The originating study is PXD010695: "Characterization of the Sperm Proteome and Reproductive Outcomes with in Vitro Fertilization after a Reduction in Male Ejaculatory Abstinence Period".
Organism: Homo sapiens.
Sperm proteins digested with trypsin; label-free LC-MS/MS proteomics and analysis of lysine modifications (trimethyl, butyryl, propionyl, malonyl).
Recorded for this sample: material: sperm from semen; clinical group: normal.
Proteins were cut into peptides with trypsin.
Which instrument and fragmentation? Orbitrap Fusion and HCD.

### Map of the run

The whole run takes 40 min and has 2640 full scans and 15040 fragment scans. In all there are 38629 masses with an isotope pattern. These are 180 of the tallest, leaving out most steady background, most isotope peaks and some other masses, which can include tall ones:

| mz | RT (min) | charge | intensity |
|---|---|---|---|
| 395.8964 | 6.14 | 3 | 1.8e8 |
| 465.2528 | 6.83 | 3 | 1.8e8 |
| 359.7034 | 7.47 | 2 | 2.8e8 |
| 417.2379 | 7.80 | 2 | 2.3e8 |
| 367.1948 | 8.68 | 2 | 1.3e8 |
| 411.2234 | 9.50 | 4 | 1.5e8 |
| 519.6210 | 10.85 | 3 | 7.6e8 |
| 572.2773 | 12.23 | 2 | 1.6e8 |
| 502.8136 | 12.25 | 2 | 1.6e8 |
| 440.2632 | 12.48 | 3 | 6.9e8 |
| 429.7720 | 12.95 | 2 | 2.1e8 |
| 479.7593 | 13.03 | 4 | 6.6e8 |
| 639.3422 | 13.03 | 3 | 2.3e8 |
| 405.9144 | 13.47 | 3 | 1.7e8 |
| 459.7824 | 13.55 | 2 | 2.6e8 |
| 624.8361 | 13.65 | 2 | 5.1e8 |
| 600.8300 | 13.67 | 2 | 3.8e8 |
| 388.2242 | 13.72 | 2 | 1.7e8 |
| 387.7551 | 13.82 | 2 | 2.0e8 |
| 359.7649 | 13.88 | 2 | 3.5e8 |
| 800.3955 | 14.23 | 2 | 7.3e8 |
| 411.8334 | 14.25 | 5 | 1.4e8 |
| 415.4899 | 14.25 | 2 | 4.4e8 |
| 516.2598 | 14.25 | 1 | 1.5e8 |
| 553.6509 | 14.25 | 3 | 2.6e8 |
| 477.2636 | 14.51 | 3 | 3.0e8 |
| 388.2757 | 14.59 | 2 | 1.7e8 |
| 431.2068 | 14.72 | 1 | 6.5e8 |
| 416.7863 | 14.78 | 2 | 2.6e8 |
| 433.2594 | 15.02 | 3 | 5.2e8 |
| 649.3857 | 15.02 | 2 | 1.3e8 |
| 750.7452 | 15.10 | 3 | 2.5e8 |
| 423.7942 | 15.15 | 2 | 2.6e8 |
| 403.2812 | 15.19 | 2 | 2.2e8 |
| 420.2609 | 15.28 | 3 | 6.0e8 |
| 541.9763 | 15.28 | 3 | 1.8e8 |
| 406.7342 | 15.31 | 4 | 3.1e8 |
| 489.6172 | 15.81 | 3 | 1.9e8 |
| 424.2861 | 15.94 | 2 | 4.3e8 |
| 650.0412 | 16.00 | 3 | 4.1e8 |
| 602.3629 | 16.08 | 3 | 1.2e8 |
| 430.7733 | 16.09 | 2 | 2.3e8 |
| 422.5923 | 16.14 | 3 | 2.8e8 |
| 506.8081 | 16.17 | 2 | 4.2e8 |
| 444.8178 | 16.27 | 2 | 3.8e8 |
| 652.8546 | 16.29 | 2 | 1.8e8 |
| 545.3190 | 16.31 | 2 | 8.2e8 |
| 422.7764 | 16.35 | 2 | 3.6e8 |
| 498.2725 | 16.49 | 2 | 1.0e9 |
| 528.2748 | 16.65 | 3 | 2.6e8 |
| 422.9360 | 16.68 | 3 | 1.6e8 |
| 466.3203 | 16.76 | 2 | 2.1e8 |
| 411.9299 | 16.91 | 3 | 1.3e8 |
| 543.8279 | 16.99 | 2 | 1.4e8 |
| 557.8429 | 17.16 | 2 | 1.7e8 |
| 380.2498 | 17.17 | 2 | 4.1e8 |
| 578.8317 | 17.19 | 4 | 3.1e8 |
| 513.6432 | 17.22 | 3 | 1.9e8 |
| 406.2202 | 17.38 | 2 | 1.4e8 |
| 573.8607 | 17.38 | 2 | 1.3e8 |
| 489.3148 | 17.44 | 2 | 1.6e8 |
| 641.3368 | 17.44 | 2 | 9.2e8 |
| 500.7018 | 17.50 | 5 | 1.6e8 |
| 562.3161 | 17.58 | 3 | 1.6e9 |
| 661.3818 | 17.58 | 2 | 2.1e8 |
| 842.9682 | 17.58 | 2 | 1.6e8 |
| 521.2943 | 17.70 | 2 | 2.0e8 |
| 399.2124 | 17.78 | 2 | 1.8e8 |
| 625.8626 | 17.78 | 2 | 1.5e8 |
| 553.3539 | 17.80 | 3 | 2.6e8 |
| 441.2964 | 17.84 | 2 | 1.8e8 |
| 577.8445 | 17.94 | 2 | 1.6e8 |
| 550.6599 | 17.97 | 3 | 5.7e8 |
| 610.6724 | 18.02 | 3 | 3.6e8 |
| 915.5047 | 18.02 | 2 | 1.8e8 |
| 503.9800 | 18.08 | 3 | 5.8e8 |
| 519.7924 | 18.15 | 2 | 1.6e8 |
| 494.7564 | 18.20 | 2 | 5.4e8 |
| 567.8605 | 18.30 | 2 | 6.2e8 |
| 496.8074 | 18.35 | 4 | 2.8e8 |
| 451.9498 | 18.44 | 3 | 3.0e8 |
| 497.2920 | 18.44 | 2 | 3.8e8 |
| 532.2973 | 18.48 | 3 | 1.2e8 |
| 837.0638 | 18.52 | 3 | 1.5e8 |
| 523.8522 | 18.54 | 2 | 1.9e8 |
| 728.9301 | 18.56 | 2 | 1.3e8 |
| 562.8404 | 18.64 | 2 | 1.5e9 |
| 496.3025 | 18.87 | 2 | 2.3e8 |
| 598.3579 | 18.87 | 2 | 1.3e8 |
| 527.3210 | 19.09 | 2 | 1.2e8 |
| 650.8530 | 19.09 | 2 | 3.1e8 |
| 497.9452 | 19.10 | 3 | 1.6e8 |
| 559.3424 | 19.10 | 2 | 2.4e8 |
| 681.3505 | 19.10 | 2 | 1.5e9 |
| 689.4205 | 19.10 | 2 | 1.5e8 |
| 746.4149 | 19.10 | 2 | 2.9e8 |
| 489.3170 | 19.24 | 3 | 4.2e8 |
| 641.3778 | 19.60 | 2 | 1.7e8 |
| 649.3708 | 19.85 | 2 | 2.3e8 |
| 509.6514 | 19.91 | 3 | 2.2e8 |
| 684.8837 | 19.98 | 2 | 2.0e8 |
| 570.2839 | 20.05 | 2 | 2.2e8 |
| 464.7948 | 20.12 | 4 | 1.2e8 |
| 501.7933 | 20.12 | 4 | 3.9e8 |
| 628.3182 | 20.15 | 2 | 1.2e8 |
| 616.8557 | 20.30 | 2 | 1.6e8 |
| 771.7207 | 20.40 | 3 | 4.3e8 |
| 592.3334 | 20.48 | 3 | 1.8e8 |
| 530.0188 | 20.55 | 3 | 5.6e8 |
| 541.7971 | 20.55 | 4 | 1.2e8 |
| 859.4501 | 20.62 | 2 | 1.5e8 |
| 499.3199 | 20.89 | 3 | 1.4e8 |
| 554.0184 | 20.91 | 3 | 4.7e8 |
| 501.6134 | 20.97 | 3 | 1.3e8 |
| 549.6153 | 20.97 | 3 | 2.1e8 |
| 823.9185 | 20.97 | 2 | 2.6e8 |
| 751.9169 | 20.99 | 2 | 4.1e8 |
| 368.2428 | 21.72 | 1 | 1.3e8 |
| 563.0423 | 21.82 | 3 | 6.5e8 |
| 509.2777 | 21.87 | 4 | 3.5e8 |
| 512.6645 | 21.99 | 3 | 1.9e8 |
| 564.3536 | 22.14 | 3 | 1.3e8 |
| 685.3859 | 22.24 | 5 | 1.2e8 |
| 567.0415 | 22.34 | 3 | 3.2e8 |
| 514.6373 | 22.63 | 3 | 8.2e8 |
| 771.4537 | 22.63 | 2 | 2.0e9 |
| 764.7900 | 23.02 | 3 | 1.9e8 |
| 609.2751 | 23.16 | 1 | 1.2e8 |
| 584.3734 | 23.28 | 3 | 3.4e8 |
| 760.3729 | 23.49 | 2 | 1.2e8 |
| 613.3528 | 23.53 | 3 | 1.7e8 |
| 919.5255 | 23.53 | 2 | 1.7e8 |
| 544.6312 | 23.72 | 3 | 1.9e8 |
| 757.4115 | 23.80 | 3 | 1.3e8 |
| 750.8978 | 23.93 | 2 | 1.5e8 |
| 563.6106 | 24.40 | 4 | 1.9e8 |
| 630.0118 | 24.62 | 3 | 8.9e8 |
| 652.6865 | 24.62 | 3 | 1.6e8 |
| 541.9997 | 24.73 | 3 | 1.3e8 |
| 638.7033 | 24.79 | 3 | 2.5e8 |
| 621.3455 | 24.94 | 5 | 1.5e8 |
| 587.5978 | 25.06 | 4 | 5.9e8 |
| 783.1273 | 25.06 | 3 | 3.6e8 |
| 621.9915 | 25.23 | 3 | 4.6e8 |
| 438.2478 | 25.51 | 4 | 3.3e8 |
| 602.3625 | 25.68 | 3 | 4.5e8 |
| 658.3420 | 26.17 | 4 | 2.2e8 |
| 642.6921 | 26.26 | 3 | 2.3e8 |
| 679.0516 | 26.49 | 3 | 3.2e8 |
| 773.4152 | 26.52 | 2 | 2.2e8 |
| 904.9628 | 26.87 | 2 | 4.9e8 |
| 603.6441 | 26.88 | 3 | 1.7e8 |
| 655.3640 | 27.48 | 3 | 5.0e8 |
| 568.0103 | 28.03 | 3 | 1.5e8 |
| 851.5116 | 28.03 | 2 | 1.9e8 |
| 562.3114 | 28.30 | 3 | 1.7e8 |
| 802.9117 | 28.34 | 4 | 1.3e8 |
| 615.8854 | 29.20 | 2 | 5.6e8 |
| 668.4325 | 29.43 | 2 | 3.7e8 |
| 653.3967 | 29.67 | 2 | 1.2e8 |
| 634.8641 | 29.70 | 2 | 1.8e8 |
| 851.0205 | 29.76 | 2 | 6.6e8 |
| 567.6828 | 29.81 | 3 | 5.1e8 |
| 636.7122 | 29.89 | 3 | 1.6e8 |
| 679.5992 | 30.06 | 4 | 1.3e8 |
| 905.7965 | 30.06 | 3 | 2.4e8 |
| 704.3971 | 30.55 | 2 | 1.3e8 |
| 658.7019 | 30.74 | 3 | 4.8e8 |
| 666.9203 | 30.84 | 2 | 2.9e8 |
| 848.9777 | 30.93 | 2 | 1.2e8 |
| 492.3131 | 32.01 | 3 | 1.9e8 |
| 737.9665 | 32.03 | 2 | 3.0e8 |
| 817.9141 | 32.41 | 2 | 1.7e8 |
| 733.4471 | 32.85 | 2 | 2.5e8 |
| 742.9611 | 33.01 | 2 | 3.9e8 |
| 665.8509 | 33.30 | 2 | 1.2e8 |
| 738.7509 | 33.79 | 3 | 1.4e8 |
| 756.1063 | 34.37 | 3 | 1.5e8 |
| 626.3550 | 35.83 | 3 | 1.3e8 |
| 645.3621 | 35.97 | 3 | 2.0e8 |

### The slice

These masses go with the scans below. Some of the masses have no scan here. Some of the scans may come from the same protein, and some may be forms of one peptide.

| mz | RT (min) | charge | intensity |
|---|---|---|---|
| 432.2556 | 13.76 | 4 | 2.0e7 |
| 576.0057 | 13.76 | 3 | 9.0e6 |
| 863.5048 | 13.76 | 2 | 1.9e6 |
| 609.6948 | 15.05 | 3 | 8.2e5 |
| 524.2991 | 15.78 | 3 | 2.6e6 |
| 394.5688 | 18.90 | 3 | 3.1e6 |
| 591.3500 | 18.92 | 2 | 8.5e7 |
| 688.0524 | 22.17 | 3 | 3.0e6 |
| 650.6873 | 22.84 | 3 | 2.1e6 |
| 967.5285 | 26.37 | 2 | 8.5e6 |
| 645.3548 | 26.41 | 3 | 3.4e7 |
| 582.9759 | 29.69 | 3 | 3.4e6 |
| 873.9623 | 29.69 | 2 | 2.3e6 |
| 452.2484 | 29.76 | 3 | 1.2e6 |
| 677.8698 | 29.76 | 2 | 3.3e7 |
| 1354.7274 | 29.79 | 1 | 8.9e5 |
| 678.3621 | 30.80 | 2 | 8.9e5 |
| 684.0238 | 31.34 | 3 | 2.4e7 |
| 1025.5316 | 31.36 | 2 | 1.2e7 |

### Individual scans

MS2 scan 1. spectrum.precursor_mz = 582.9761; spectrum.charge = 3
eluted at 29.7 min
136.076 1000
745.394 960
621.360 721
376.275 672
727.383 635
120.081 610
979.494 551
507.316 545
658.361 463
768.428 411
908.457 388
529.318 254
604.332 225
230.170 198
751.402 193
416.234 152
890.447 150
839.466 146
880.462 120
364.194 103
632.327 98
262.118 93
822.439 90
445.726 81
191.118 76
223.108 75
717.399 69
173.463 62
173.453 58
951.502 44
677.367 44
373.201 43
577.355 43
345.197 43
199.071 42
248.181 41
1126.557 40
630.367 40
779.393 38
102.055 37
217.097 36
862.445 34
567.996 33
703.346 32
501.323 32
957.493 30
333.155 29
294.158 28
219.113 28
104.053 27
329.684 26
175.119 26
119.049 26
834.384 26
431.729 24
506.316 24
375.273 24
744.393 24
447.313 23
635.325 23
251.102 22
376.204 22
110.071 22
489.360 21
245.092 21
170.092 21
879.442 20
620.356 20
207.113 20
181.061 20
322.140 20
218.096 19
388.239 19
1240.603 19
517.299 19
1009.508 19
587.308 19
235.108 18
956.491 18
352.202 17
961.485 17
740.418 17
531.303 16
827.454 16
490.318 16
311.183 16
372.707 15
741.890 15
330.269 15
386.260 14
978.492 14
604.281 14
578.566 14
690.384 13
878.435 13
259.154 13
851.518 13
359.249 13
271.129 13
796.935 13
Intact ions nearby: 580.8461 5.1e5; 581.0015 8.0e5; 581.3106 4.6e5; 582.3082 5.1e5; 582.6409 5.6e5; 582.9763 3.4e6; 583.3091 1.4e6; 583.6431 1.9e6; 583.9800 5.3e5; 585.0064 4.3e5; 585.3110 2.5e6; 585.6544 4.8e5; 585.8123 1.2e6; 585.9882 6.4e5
Marked peaks: 102.055 Imm-E | 104.053 Imm-M | 120.081 Imm-F | 136.076 Imm-Y | 191.118 internal AF-CO | 207.113 internal YA-CO | 219.113 internal AF | 223.108 internal SY-CO | 230.170 tag ion | 235.108 internal YA | 251.102 internal SY | 262.118 internal FN | 311.183 y3²⁺ | 322.140 internal SYA | 333.155 internal AFN | 345.197 b1 | 359.249 y1-NH3 | 376.204 y4-NH3²⁺ | 376.275 y1 | 388.239 a2 | 416.234 b2 | 501.323 a3 | 507.316 y2 | 529.318 b3 | 604.332 y3-NH3 | 621.360 y3 | 630.367 a4 | 658.361 b4 | 717.399 a5 | 727.383 b5-H2O | 745.394 b5 | 751.402 y4-NH3 | 768.428 y4 | 822.439 y5-NH3 | 839.466 y5 | 880.462 a6 | 890.447 b6-H2O | 908.457 b6 | 951.502 a7 | 961.485 b7-H2O | 979.494 b7 | 1126.557 b8 | 1240.603 b9
Proposed peptide: (tmt)-N(deam)ALESYAFNMK(tmt)
Confidence in the match: secure, 99%
From: Heat shock 70 kDa protein 1-like (HSPA1L, P34931) (or a close relative)

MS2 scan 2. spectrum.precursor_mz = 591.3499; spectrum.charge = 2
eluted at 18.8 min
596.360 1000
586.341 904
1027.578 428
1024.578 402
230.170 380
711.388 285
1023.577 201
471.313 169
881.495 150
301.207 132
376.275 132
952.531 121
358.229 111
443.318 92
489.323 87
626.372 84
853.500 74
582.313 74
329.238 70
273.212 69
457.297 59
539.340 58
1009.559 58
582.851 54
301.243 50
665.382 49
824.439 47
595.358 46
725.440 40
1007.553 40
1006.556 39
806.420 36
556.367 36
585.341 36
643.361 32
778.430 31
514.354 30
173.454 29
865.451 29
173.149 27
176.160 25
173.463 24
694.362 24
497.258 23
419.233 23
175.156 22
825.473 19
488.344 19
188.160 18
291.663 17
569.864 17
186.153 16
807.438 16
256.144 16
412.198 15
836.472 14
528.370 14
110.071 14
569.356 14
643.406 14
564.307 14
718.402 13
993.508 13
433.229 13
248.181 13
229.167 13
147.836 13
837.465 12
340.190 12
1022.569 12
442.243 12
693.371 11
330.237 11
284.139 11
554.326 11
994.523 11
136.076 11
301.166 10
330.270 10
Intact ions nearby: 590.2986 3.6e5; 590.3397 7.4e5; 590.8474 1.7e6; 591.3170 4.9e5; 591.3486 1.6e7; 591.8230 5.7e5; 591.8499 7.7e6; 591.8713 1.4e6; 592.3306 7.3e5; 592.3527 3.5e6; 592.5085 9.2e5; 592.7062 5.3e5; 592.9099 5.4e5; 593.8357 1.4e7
Marked peaks: 136.076 Imm-Y | 230.170 tag ion | 273.212 a1 | 301.207 b1 | 330.237 a2 | 358.229 b2 | 376.275 y1 | 443.318 a3 | 471.313 b3 | 539.340 y2 | 586.341 b4 | 596.360 y3 | 643.361 b5 | 694.362 y4-NH3 | 711.388 y4 | 778.430 a6 | 806.420 b6 | 807.438 y5-NH3 | 881.495 y6
Proposed peptide: (tmt)-AGLN(deam)GYK(tmt)
Confidence in the match: secure, 99%
From: Sperm acrosome-associated protein 5 (SPACA5, Q96QH8)

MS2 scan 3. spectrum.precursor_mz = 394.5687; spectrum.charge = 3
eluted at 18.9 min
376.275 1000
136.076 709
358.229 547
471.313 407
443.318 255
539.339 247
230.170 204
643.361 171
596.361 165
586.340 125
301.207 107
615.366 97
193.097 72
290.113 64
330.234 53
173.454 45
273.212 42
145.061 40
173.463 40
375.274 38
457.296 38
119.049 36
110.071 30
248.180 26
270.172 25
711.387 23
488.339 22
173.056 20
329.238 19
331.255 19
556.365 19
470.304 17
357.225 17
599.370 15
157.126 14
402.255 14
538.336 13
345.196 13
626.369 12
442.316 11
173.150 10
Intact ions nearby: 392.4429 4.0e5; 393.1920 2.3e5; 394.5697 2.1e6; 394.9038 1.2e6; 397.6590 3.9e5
Same neutral mass as scan 2, at another charge and at about the same time. The peaks in common include scan 2's b2, b3, b4, b5, y1, y2, y3 and y4.
Marked peaks: 136.076 Imm-Y | 145.061 internal N(deam)G-CO | 173.056 internal N(deam)G | 230.170 tag ion | 270.172 y2²⁺ | 273.212 a1 | 301.207 b1 | 330.234 a2 | 358.229 b2 | 376.275 y1 | 443.318 a3 | 471.313 b3 | 539.339 y2 | 586.340 b4 | 596.361 y3 | 615.366 a5 | 643.361 b5 | 711.387 y4
Proposed peptide: (tmt)-AGLN(deam)GYK(tmt)
Confidence in the match: secure, 99%
From: Sperm acrosome-associated protein 5 (SPACA5, Q96QH8)

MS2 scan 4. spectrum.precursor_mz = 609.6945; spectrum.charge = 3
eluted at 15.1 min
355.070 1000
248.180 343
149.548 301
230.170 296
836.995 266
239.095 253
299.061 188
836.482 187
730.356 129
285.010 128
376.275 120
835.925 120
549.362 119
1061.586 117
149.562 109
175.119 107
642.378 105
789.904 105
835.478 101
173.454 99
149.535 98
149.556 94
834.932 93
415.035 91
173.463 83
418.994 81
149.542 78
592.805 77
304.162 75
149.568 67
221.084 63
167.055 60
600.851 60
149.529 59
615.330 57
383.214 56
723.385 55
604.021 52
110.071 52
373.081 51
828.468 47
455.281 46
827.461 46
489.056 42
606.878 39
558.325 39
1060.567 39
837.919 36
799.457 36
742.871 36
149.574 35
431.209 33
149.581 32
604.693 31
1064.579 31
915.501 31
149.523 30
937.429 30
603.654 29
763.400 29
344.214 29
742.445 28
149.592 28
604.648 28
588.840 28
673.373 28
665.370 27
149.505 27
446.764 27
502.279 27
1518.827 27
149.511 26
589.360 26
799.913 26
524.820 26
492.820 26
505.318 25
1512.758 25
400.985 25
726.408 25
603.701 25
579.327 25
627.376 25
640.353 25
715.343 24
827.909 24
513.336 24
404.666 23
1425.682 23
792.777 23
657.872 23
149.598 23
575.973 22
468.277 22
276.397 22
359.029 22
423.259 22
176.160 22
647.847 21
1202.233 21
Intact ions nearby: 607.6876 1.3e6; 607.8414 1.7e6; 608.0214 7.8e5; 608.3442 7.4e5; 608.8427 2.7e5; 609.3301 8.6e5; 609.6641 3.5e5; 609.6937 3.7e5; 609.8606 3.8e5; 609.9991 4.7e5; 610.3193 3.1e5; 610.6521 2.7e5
Marked peaks: 110.071 Imm-H | 230.170 tag ion | 344.214 b1 | 376.275 y1 | 492.820 y4²⁺ | 513.336 y2 | 549.362 y5²⁺ | 600.851 b7²⁺ | 604.021 parent-NH3³⁺ | 606.878 y6²⁺ | 615.330 b4 | 627.376 y3 | 657.872 b8²⁺ | 726.408 b9²⁺ | 730.356 b5
Proposed peptide: (tmt)-NGVN(deam)DIK(tmt)NHK(tmt)
Confidence in the match: favoured, 80%
Next best: (tmt)-N(deam)GVNDIK(tmt)NHK(tmt) (outside chance, 10%)
These differ only in where the modification sits.
From: cAMP-dependent protein kinase catalytic subunit alpha (PRKACA, P17612)

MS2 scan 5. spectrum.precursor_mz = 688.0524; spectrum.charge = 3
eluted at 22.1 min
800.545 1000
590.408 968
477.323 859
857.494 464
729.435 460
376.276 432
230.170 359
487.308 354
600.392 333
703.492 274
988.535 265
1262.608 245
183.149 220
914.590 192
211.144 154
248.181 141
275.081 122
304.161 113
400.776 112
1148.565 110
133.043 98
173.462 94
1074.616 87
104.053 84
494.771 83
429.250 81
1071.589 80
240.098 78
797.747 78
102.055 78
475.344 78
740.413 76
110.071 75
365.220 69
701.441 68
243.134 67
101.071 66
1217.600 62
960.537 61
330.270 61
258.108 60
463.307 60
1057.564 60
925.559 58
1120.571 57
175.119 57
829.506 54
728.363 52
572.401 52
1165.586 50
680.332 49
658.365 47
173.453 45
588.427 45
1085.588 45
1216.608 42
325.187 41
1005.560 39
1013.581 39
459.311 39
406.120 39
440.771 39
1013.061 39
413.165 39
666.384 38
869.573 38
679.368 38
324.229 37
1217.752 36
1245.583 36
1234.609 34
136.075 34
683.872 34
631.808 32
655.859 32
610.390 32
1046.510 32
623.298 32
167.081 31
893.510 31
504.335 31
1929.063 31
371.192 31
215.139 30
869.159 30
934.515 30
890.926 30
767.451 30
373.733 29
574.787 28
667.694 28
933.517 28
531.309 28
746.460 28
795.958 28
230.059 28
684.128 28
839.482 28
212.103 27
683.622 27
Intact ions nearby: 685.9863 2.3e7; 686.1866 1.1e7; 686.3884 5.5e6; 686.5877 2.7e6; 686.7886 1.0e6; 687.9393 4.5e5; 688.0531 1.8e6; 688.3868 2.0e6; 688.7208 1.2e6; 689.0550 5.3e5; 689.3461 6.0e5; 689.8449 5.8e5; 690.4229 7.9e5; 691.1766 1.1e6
Marked peaks: 101.071 Imm-Q | 102.055 Imm-E | 104.053 Imm-M | 133.043 Imm-C(cam) | 183.149 internal PI-CO | 211.144 internal PI | 212.103 internal NP | 215.139 internal IT | 230.170 tag ion | 240.098 internal EQ-H2O | 243.134 internal EL | 258.108 internal EQ | 275.081 internal C(cam)N | 324.229 internal PII | 325.187 internal NPI | 330.270 a1 | 365.220 b4²⁺ | 371.192 internal LEQ | 376.276 y1 | 400.776 y5²⁺ | 406.120 internal MC(cam)N | 429.250 b5²⁺ | 459.311 a2 | 477.323 y2 | 487.308 b2 | 494.771 b6²⁺ | 572.401 a3 | 574.787 b7²⁺ | 590.408 y3 | 600.392 b3 | 623.298 b8-NH3²⁺ | 631.808 b8²⁺ | 680.332 b9²⁺ | 701.441 a4 | 703.492 y4 | 728.363 b10-NH3²⁺ | 729.435 b4 | 800.545 y5 | 839.482 b5-H2O | 857.494 b5 | 914.590 y6 | 960.537 a6 | 988.535 b6 | 1074.616 y7 | 1120.571 a7 | 1148.565 b7 | 1234.609 a8 | 1245.583 b8-NH3 | 1262.608 b8
Proposed peptide: K(tmt)ELEQMC(cam)NPIITK(tmt)
Confidence in the match: secure, 98%
From: Heat shock 70 kDa protein 1-like (HSPA1L, P34931)

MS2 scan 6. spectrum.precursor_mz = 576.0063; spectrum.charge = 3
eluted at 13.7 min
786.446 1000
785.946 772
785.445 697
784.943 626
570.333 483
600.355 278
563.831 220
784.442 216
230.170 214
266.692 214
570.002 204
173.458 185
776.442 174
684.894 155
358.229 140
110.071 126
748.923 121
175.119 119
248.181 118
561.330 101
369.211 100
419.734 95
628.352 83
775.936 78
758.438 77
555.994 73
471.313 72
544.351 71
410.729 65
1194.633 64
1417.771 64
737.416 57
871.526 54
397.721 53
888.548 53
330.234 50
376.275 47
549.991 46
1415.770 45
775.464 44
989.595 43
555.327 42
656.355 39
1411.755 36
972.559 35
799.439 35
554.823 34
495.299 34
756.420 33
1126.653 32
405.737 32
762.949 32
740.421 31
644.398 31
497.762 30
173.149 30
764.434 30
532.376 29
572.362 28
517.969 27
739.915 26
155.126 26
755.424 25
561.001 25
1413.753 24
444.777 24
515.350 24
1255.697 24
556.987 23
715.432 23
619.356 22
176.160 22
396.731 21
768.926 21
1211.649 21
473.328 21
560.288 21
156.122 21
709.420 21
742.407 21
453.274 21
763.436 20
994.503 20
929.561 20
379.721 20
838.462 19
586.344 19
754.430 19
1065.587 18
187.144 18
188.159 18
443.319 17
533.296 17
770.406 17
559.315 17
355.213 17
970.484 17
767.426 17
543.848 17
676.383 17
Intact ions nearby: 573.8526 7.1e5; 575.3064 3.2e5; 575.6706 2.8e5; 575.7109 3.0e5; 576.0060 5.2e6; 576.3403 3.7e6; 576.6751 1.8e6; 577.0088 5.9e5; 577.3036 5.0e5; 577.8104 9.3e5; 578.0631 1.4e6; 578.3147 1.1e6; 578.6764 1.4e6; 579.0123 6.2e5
Marked peaks: 110.071 Imm-H | 175.119 y1 | 230.170 tag ion | 266.692 y2²⁺ | 330.234 a1 | 358.229 b1 | 369.211 b4²⁺ | 379.721 y4-NH3²⁺ | 410.729 b5-H2O²⁺ | 419.734 b5²⁺ | 443.319 a2 | 444.777 y5²⁺ | 471.313 b2 | 495.299 y6²⁺ | 515.350 y2-NH3 | 532.376 y2 | 533.296 b7²⁺ | 554.823 y7-H2O²⁺ | 555.327 y7-H2O²⁺ isotope | 563.831 y7²⁺ | 570.002 parent-H2O³⁺ | 570.333 parent-NH3³⁺ | 572.362 a3 | 600.355 b3 | 628.352 y8²⁺ | 644.398 y3-NH3 | 676.383 y9-NH3²⁺ | 684.894 y9²⁺ | 709.420 a4 | 737.416 b4 | 758.438 y4-NH3 | 775.464 y4 | 776.442 b9²⁺ | 838.462 b5 | 871.526 y5-NH3 | 888.548 y5 | 972.559 y6-NH3 | 989.595 y6 | 1065.587 b7 | 1126.653 y7 | 1194.633 b8 | 1255.697 y8
Proposed peptide: (tmt)-QIEHTLNEK(tmt)R
Confidence in the match: secure, 99%
From: cAMP-dependent protein kinase catalytic subunit alpha (PRKACA, P17612) (or a close relative)

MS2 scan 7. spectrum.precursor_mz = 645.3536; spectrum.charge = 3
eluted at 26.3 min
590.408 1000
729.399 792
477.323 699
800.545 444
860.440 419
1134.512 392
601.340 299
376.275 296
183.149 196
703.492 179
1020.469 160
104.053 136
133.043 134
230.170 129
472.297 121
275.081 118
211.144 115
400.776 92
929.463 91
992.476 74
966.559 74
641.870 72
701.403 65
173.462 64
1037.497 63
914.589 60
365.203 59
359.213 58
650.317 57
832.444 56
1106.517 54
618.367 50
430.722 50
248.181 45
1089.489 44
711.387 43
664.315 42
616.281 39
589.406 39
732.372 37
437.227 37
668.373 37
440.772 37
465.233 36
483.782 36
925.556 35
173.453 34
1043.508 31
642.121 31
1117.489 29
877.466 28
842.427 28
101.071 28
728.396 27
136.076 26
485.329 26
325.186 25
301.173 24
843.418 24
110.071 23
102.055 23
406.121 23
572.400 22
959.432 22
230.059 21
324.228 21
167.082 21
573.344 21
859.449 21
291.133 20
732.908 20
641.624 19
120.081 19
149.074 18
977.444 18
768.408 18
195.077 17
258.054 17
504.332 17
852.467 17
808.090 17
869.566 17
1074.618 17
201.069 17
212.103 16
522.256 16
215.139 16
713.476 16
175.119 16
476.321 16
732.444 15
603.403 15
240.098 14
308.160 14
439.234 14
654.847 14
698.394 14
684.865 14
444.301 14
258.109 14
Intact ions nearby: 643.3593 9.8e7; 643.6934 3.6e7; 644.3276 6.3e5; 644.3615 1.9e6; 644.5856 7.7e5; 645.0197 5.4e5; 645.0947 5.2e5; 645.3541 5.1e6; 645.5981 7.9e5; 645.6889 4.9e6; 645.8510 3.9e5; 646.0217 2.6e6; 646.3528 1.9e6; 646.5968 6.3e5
Against scan 5, this peptide measures about 128.10 Da lighter. Shared peaks include that scan's y1, y2, y3, y4, y5, y5²⁺, y6 and y7. Shifted by that mass: that scan's b2 to 359.213 (b1 here), b3 to 472.297 (b2 here), b4 to 601.340 (b3 here), b5 to 729.399 (b4 here), b6 to 860.440 (b5 here).
Marked peaks: 101.071 Imm-Q | 102.055 Imm-E | 104.053 Imm-M | 133.043 Imm-C(cam) | 183.149 internal PI-CO | 211.144 internal PI | 212.103 internal NP | 215.139 internal IT | 230.170 tag ion | 240.098 internal EQ-H2O | 258.109 internal EQ | 275.081 internal C(cam)N | 324.228 internal PII | 325.186 internal NPI | 359.213 b1 | 376.275 y1 | 400.776 y5²⁺ | 406.121 internal MC(cam)N | 444.301 a2 | 472.297 b2 | 477.323 y2 | 572.400 y3-H2O | 573.344 a3 | 590.408 y3 | 601.340 b3 | 701.403 a4 | 703.492 y4 | 711.387 b4-H2O | 729.399 b4 | 800.545 y5 | 832.444 a5 | 842.427 b5-H2O | 843.418 b5-NH3 | 860.440 b5 | 914.589 y6 | 992.476 a6 | 1020.469 b6 | 1074.618 y7 | 1106.517 a7 | 1117.489 b7-NH3 | 1134.512 b7
Proposed peptide: (tmt)-ELEQMC(cam)NPIITK(tmt)
Confidence in the match: secure, 99%
From: Heat shock 70 kDa protein 1-like (HSPA1L, P34931)

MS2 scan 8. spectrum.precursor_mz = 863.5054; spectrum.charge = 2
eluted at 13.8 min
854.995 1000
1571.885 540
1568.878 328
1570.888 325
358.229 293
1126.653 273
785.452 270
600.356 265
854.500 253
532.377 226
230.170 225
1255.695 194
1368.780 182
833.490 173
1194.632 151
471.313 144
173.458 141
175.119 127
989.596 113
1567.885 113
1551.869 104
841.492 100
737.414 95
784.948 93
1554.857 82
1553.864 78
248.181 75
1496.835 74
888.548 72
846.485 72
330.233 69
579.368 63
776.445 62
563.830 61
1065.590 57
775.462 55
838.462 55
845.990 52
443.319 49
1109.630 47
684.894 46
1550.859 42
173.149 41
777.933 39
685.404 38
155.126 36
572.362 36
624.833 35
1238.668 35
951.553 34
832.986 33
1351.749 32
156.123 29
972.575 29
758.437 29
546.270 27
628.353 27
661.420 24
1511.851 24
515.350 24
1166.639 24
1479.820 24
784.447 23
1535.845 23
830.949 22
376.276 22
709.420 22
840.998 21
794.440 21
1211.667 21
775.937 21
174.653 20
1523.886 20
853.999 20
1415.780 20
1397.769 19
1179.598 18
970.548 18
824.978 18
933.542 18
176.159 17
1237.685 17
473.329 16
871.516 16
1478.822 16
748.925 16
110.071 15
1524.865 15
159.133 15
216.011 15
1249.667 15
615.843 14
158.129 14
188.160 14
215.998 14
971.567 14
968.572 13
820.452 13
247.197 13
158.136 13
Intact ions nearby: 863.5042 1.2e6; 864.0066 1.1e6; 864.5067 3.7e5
Same neutral mass as scan 6, in a different charge state and at about the same time. The peaks in common include scan 6's y4, y5, y6, y7, y7²⁺, y8, y8²⁺ and y9²⁺.
Marked peaks: 110.071 Imm-H | 175.119 y1 | 230.170 tag ion | 330.233 a1 | 358.229 b1 | 443.319 a2 | 471.313 b2 | 515.350 y2-NH3 | 532.377 y2 | 563.830 y7²⁺ | 572.362 a3 | 600.356 b3 | 628.353 y8²⁺ | 661.420 y3 | 684.894 y9²⁺ | 709.420 a4 | 737.414 b4 | 758.437 y4-NH3 | 775.462 y4 | 776.445 b9²⁺ | 820.452 b5-H2O | 838.462 b5 | 854.500 parent-H2O²⁺ | 854.995 parent-NH3²⁺ | 871.516 y5-NH3 | 888.548 y5 | 933.542 b6-H2O | 951.553 b6 | 972.575 y6-NH3 | 989.596 y6 | 1065.590 b7 | 1109.630 y7-NH3 | 1126.653 y7 | 1166.639 a8 | 1194.632 b8 | 1237.685 y8-H2O | 1238.668 y8-NH3 | 1255.695 y8 | 1351.749 y9-NH3 | 1368.780 y9
Proposed peptide: (tmt)-QIEHTLNEK(tmt)R
Confidence in the match: secure, 99%
From: cAMP-dependent protein kinase catalytic subunit alpha (PRKACA, P17612) (or a close relative)

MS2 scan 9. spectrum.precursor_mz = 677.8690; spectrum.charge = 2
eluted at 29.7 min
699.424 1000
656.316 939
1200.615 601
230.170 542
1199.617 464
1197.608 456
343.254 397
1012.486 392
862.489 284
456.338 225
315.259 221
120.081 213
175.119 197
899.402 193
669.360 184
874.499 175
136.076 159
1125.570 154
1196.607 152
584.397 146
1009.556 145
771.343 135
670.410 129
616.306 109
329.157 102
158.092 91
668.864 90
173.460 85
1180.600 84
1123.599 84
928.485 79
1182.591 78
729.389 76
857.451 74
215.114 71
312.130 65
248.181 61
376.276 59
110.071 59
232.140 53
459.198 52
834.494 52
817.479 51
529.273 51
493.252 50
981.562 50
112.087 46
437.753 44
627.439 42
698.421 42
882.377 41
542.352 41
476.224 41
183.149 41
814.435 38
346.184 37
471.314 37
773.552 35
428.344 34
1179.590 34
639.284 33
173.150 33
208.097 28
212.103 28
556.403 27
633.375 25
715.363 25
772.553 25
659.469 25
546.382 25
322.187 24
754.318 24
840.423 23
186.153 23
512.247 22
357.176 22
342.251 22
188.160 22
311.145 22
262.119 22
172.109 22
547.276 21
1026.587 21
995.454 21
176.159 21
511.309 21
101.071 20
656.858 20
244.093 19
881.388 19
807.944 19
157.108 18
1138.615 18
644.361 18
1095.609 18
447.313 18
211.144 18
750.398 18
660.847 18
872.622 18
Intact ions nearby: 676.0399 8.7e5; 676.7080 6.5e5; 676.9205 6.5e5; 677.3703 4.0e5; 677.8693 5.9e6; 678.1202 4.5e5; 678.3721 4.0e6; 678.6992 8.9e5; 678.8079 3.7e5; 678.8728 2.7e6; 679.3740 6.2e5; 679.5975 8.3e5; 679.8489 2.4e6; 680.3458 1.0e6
Marked peaks: 101.071 Imm-Q | 112.087 Imm-R-NH3 | 120.081 Imm-F | 136.076 Imm-Y | 157.108 y1-H2O | 158.092 y1-NH3 | 175.119 y1 | 215.114 y2-NH3 | 230.170 tag ion | 232.140 y2 | 244.093 internal QD | 262.119 internal FN | 315.259 a1 | 329.157 y3-NH3 | 343.254 b1 | 346.184 y3 | 357.176 internal LQD | 428.344 a2 | 456.338 b2 | 476.224 y4-NH3 | 493.252 y4 | 556.403 a3 | 584.397 b3 | 639.284 y5-NH3 | 656.316 y5 | 668.864 parent-H2O²⁺ | 669.360 parent-NH3²⁺ | 699.424 b4 | 754.318 y6-NH3 | 771.343 y6 | 834.494 a5 | 862.489 b5 | 881.388 y7-H2O | 882.377 y7-NH3 | 899.402 y7 | 981.562 a6 | 995.454 y8-NH3 | 1009.556 b6 | 1012.486 y8 | 1095.609 a7 | 1123.599 b7
Proposed peptide: (tmt)-LLQDYFNGR
Confidence in the match: secure, 99%
From: Heat shock 70 kDa protein 1-like (HSPA1L, P34931)

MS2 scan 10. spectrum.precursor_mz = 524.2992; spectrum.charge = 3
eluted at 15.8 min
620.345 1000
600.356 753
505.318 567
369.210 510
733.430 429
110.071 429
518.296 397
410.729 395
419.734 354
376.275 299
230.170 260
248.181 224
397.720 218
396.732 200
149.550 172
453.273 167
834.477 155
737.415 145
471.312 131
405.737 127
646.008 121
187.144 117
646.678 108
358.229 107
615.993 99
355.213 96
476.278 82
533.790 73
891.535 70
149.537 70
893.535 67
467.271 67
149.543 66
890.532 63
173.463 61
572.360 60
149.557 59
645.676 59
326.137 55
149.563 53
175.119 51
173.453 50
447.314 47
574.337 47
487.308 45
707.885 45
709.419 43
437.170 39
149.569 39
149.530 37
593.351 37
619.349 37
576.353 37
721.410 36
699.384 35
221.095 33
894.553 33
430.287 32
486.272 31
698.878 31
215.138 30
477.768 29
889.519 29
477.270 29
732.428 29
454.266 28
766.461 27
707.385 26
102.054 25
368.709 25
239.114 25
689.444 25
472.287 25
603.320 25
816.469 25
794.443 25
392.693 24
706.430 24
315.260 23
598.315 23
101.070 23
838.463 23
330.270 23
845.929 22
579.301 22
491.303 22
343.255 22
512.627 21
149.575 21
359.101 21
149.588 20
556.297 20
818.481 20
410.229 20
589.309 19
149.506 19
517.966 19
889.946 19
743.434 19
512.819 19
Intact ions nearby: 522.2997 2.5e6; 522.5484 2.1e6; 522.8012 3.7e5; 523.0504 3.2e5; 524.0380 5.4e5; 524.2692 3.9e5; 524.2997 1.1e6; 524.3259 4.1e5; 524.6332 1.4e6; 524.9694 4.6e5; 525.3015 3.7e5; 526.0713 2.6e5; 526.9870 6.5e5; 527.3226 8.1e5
Against scan 8, this peptide measures about 155.12 Da lighter. Shared peaks include scan 8's b1, b2, b3, b4 and b5. Shifted by that mass, divided by the ion's charge: that scan's y4 to 620.345 (y3 here), y5 to 733.430 (y4 here), y6 to 834.477 (y5 here), y7²⁺ to 486.272 (y6²⁺ here).
Marked peaks: 101.070 Imm-Q | 102.054 Imm-E | 110.071 Imm-H | 187.144 internal TL-CO | 215.138 internal TL | 230.170 tag ion | 239.114 internal HT | 358.229 b1 | 369.210 b4²⁺ | 376.275 y1 | 410.729 b5-H2O²⁺ | 419.734 b5²⁺ | 467.271 b6-H2O²⁺ | 471.312 b2 | 476.278 b6²⁺ | 477.270 y6-H2O²⁺ | 477.768 y6-H2O²⁺ isotope | 486.272 y6²⁺ | 487.308 y2-H2O | 505.318 y2 | 518.296 parent-H2O³⁺ | 533.790 b7²⁺ | 572.360 a3 | 589.309 b8-H2O²⁺ | 598.315 b8²⁺ | 600.356 b3 | 603.320 y3-NH3 | 620.345 y3 | 709.419 a4 | 733.430 y4 | 737.415 b4 | 816.469 y5-H2O | 834.477 y5 | 838.463 b5
Proposed peptide: (tmt)-QIEHTLN(deam)EK(tmt)
Confidence in the match: secure, 99%
From: cAMP-dependent protein kinase catalytic subunit alpha (PRKACA, P17612) (or a close relative)

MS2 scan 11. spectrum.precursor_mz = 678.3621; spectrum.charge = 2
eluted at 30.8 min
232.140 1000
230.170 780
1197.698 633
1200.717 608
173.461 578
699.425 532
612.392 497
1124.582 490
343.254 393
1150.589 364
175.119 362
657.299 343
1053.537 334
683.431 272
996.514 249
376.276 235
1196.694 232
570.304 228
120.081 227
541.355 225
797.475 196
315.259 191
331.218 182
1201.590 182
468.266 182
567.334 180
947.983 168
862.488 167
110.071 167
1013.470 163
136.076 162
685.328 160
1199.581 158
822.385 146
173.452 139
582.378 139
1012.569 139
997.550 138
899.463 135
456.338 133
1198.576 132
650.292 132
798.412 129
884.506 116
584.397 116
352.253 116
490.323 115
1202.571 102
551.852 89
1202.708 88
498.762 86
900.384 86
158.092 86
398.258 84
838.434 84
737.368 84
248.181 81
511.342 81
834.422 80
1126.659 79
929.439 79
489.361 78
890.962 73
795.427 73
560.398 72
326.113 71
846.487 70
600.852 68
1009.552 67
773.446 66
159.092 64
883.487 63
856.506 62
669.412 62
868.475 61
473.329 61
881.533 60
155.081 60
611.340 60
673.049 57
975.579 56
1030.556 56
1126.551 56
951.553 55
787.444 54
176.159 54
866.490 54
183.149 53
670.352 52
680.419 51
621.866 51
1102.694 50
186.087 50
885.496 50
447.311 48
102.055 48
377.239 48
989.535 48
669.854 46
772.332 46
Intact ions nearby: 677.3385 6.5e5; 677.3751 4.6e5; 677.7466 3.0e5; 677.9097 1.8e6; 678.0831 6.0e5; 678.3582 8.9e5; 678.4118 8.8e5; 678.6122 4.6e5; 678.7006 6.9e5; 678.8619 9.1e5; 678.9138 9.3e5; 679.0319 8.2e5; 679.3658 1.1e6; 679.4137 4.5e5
Compared with scan 9, this peptide measures about 0.99 Da heavier. Shared peaks include that scan's b1, b2, b3, b4, b5, b6, y1 and y2. Moved by the same mass: scan 9's b7 to 1124.582, y5 to 657.299, y6 to 772.332, y7 to 900.384, y8 to 1013.470.
Marked peaks: 120.081 Imm-F | 136.076 Imm-Y | 158.092 y1-NH3 | 175.119 y1 | 230.170 tag ion | 232.140 y2 | 315.259 a1 | 343.254 b1 | 456.338 b2 | 584.397 b3 | 657.299 y5 | 669.854 parent-NH3²⁺ | 670.352 parent-NH3²⁺ isotope | 699.425 b4 | 772.332 y6 | 862.488 b5 | 900.384 y7 | 1009.552 b6 | 1013.470 y8 | 1124.582 b7
Proposed peptide: (tmt)-LLQDYFN(deam)GR
Confidence in the match: secure, 99%
From: Heat shock 70 kDa protein 1-like (HSPA1L, P34931)

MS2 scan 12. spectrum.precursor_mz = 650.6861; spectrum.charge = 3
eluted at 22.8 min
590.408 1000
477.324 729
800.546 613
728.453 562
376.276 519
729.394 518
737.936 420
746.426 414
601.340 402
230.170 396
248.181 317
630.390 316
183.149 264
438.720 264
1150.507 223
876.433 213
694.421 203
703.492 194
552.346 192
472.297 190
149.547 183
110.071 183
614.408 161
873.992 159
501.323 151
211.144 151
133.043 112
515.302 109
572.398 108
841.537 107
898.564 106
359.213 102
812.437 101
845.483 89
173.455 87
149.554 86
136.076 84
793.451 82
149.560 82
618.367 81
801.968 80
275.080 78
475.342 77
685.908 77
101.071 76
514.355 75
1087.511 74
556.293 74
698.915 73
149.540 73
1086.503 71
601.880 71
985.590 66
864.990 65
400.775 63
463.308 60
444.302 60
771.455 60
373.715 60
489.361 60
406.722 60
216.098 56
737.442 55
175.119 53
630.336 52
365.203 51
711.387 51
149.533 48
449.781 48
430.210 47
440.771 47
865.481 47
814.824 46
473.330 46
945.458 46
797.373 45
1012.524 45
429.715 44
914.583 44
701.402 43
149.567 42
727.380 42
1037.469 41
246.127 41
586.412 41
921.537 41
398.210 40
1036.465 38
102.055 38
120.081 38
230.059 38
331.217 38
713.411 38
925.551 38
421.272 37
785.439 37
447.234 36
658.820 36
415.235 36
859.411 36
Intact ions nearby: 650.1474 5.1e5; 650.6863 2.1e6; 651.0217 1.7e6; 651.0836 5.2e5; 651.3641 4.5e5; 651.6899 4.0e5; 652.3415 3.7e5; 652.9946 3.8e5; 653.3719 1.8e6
Compared with scan 7, this peptide measures about 16.00 Da heavier. Shared peaks include that scan's b4, y1, y2, y3, y4, y5, y5²⁺ and y6. Shifted by that mass: that scan's b5 to 876.433, b6 to 1036.465, b7 to 1150.507.
Marked peaks: 101.071 Imm-Q | 102.055 Imm-E | 133.043 Imm-C(cam) | 230.170 tag ion | 331.217 a1 | 359.213 b1 | 376.276 y1 | 400.775 y5²⁺ | 444.302 a2 | 472.297 b2 | 477.324 y2 | 572.398 y3-H2O | 590.408 y3 | 601.340 b3 | 701.402 a4 | 703.492 y4 | 711.387 b4-H2O | 729.394 b4 | 800.546 y5 | 812.437 b5-CH4SO | 859.411 b5-NH3 | 876.433 b5 | 914.583 y6 | 1036.465 b6 | 1037.469 b6 isotope | 1086.503 b7-CH4SO | 1087.511 b7-CH4SO isotope | 1150.507 b7
Proposed peptide: (tmt)-ELEQM(ox)C(cam)NPIITK(tmt)
Confidence in the match: secure, 99%
From: Heat shock 70 kDa protein 1-like (HSPA1L, P34931)

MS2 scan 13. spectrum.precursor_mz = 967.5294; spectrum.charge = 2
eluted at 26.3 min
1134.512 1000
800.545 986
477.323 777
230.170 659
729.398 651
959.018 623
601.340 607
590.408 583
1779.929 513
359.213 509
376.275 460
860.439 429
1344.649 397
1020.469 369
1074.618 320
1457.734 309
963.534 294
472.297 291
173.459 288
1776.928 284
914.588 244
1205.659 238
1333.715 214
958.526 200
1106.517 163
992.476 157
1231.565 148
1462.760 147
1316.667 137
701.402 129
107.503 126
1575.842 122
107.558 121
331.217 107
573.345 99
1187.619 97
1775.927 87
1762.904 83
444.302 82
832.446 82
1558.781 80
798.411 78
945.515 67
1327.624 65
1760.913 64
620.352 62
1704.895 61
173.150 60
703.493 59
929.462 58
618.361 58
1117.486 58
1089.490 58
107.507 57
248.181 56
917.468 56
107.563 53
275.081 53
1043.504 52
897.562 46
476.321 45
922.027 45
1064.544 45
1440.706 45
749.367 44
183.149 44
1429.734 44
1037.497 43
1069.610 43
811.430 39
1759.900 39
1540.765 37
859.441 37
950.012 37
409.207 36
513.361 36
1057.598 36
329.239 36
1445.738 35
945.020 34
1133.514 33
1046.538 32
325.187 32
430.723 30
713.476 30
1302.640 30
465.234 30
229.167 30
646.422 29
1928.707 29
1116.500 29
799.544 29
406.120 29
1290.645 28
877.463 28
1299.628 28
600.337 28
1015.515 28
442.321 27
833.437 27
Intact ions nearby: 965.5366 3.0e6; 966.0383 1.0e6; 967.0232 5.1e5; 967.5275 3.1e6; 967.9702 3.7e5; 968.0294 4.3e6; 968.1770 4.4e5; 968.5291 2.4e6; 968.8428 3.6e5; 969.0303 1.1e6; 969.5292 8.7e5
The same neutral mass as scan 7, in a different charge state and at about the same time. Recurring here: scan 7's b7, y1, y2, y3, y4, y5, y6 and y7.
Marked peaks: 230.170 tag ion | 275.081 internal C(cam)N | 325.187 internal NPI | 331.217 a1 | 359.213 b1 | 376.275 y1 | 406.120 internal MC(cam)N | 444.302 a2 | 472.297 b2 | 477.323 y2 | 573.345 a3 | 590.408 y3 | 601.340 b3 | 701.402 a4 | 703.493 y4 | 729.398 b4 | 800.545 y5 | 832.446 a5 | 860.439 b5 | 897.562 y6-NH3 | 914.588 y6 | 958.526 parent-H2O²⁺ | 959.018 parent-NH3²⁺ | 992.476 a6 | 1020.469 b6 | 1057.598 y7-NH3 | 1074.618 y7 | 1106.517 a7 | 1116.500 b7-H2O | 1117.486 b7-NH3 | 1134.512 b7 | 1205.659 y8 | 1231.565 b8 | 1327.624 b9-NH3 | 1333.715 y9 | 1344.649 b9 | 1429.734 a10 | 1440.706 b10-NH3 | 1445.738 y10-NH3 | 1457.734 b10 | 1462.760 y10 | 1540.765 b11-H2O | 1558.781 b11 | 1575.842 y11
Proposed peptide: (tmt)-ELEQMC(cam)NPIITK(tmt)
Confidence in the match: secure, 99%
From: Heat shock 70 kDa protein 1-like (HSPA1L, P34931)

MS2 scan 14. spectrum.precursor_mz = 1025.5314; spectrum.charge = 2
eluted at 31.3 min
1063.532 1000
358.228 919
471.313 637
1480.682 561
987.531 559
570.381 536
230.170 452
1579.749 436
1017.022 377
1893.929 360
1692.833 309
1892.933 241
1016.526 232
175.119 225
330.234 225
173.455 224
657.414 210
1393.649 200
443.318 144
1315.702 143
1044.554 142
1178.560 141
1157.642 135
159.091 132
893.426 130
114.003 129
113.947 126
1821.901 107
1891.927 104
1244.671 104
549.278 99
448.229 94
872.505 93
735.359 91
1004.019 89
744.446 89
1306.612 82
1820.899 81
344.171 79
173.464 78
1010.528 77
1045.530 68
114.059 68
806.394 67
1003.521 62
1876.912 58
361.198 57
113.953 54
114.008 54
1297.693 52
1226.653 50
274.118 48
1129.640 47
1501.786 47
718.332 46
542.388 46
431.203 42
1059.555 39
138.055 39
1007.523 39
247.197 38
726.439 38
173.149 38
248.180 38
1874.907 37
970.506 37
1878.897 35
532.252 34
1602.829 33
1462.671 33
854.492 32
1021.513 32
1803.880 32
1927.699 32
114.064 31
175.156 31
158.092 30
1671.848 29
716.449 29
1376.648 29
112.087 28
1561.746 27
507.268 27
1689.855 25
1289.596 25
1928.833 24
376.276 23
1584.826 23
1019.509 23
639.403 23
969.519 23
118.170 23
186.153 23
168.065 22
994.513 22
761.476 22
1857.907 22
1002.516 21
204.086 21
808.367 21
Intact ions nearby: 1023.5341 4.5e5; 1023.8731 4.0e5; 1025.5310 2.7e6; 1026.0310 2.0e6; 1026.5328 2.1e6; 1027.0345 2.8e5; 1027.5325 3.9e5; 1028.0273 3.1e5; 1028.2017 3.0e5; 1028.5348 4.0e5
Marked peaks: 112.087 Imm-R-NH3 | 158.092 y1-NH3 | 159.091 Imm-W | 175.119 y1 | 230.170 tag ion | 274.118 internal SW | 330.234 a1 | 344.171 y2-NH3 | 358.228 b1 | 361.198 y2 | 431.203 y3-NH3 | 443.318 a2 | 448.229 y3 | 471.313 b2 | 532.252 y4-NH3 | 542.388 a3 | 549.278 y4 | 570.381 b3 | 639.403 b4-H2O | 657.414 b4 | 716.449 a5 | 718.332 y5-NH3 | 726.439 b5-H2O | 735.359 y5 | 744.446 b5 | 806.394 y6 | 854.492 b6-H2O | 872.505 b6 | 893.426 y7 | 969.519 b7-H2O | 970.506 b7-NH3 | 987.531 b7 | 1016.526 parent-H2O²⁺ | 1017.022 parent-NH3²⁺ | 1044.554 b8 | 1045.530 y9-H2O | 1063.532 y9 | 1129.640 a9 | 1157.642 b9 | 1178.560 y10 | 1226.653 b10-H2O | 1244.671 b10 | 1289.596 y11-NH3 | 1297.693 b11-H2O | 1306.612 y11 | 1315.702 b11 | 1393.649 y12 | 1462.671 y13-H2O | 1480.682 y13 | 1501.786 b12 | 1561.746 y14-H2O | 1579.749 y14 | 1584.826 b13-H2O | 1602.829 b13 | 1671.848 b14-H2O | 1689.855 b14 | 1692.833 y15
Proposed peptide: (tmt)-QIVSSQN(deam)GLSAWTSWR
Confidence in the match: secure, 99%
From: Sperm acrosome-associated protein 5 (SPACA5, Q96QH8)

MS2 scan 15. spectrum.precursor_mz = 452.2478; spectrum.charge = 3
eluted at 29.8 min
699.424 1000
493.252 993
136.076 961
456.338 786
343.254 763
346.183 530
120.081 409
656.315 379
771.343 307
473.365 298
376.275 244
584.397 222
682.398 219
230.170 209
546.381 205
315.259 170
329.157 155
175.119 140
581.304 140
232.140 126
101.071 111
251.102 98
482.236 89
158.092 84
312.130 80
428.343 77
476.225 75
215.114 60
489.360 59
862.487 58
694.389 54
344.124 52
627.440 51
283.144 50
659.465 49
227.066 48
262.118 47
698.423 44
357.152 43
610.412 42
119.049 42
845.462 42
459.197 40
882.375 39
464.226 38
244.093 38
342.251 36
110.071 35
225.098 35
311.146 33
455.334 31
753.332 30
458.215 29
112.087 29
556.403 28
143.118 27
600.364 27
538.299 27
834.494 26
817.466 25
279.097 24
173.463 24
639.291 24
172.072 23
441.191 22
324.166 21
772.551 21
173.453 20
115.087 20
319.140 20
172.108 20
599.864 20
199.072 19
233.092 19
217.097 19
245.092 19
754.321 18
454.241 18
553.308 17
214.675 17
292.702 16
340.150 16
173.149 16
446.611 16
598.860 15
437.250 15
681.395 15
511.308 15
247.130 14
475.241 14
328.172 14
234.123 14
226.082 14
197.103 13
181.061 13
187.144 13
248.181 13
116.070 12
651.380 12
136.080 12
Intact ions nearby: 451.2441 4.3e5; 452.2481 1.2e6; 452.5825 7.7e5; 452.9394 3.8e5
The same neutral mass as scan 9, in a different charge state and at about the same time. Recurring here: scan 9's b4, b5, y1, y2, y3, y4, y5 and y6.
Marked peaks: 101.071 Imm-Q | 112.087 Imm-R-NH3 | 120.081 Imm-F | 136.076 Imm-Y | 158.092 y1-NH3 | 172.072 internal NG | 175.119 y1 | 215.114 y2-NH3 | 230.170 tag ion | 232.140 y2 | 234.123 internal FN-CO | 244.093 internal QD | 247.130 y4²⁺ | 251.102 internal DY-CO | 262.118 internal FN | 279.097 internal DY | 315.259 a1 | 319.140 internal FNG | 328.172 y3-H2O | 329.157 y3-NH3 | 343.254 b1 | 346.183 y3 | 428.343 a2 | 456.338 b2 | 475.241 y4-H2O | 476.225 y4-NH3 | 493.252 y4 | 556.403 a3 | 584.397 b3 | 639.291 y5-NH3 | 656.315 y5 | 682.398 b4-NH3 | 699.424 b4 | 753.332 y6-H2O | 754.321 y6-NH3 | 771.343 y6 | 834.494 a5 | 845.462 b5-NH3 | 862.487 b5 | 882.375 y7-NH3
Proposed peptide: (tmt)-LLQDYFNGR
Confidence in the match: secure, 99%
From: Heat shock 70 kDa protein 1-like (HSPA1L, P34931)

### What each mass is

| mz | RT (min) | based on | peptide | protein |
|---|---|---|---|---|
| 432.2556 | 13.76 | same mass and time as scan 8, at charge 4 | (tmt)-QIEHTLNEK(tmt)R | PRKACA (or a close relative) |
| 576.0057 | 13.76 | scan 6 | (tmt)-QIEHTLNEK(tmt)R | PRKACA (or a close relative) |
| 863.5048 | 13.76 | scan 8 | (tmt)-QIEHTLNEK(tmt)R | PRKACA (or a close relative) |
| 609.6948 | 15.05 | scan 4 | (tmt)-NGVN(deam)DIK(tmt)NHK(tmt) (site uncertain) | PRKACA |
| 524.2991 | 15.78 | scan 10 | (tmt)-QIEHTLN(deam)EK(tmt) | PRKACA (or a close relative) |
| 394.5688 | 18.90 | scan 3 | (tmt)-AGLN(deam)GYK(tmt) | SPACA5 |
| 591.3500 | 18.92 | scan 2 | (tmt)-AGLN(deam)GYK(tmt) | SPACA5 |
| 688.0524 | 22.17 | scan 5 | K(tmt)ELEQMC(cam)NPIITK(tmt) | HSPA1L |
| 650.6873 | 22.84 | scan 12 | (tmt)-ELEQM(ox)C(cam)NPIITK(tmt) | HSPA1L |
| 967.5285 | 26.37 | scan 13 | (tmt)-ELEQMC(cam)NPIITK(tmt) | HSPA1L |
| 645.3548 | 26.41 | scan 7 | (tmt)-ELEQMC(cam)NPIITK(tmt) | HSPA1L |
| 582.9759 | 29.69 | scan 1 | (tmt)-N(deam)ALESYAFNMK(tmt) | HSPA1L (or a close relative) |
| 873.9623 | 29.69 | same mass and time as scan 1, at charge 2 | (tmt)-N(deam)ALESYAFNMK(tmt) | HSPA1L (or a close relative) |
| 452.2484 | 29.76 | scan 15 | (tmt)-LLQDYFNGR | HSPA1L |
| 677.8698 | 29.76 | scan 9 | (tmt)-LLQDYFNGR | HSPA1L |
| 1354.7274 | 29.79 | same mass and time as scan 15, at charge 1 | (tmt)-LLQDYFNGR | HSPA1L |
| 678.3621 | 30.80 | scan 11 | (tmt)-LLQDYFN(deam)GR | HSPA1L |
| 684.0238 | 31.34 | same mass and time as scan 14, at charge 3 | (tmt)-QIVSSQN(deam)GLSAWTSWR | SPACA5 |
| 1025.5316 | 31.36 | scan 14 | (tmt)-QIVSSQN(deam)GLSAWTSWR | SPACA5 |

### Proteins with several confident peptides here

- Scans 1, 5, 7, 9, 11, 12, 13 and 15: 4 peptides of Heat shock 70 kDa protein 1-like (HSPA1L, P34931). These scans cover residues 351-359, 542-552 and 599-611 of its 641 residues. 1 of the peptides could also come from a close relative.
- Scans 2, 3 and 14: 2 peptides of Sperm acrosome-associated protein 5 (SPACA5, Q96QH8). These scans cover residues 36-42 and 117-132 of its 159 residues.
- Scans 4, 6, 8 and 10: 3 peptides of cAMP-dependent protein kinase catalytic subunit alpha (PRKACA, P17612). These scans cover residues 85-94 and 287-296 of its 351 residues. 2 of the peptides could also come from a close relative.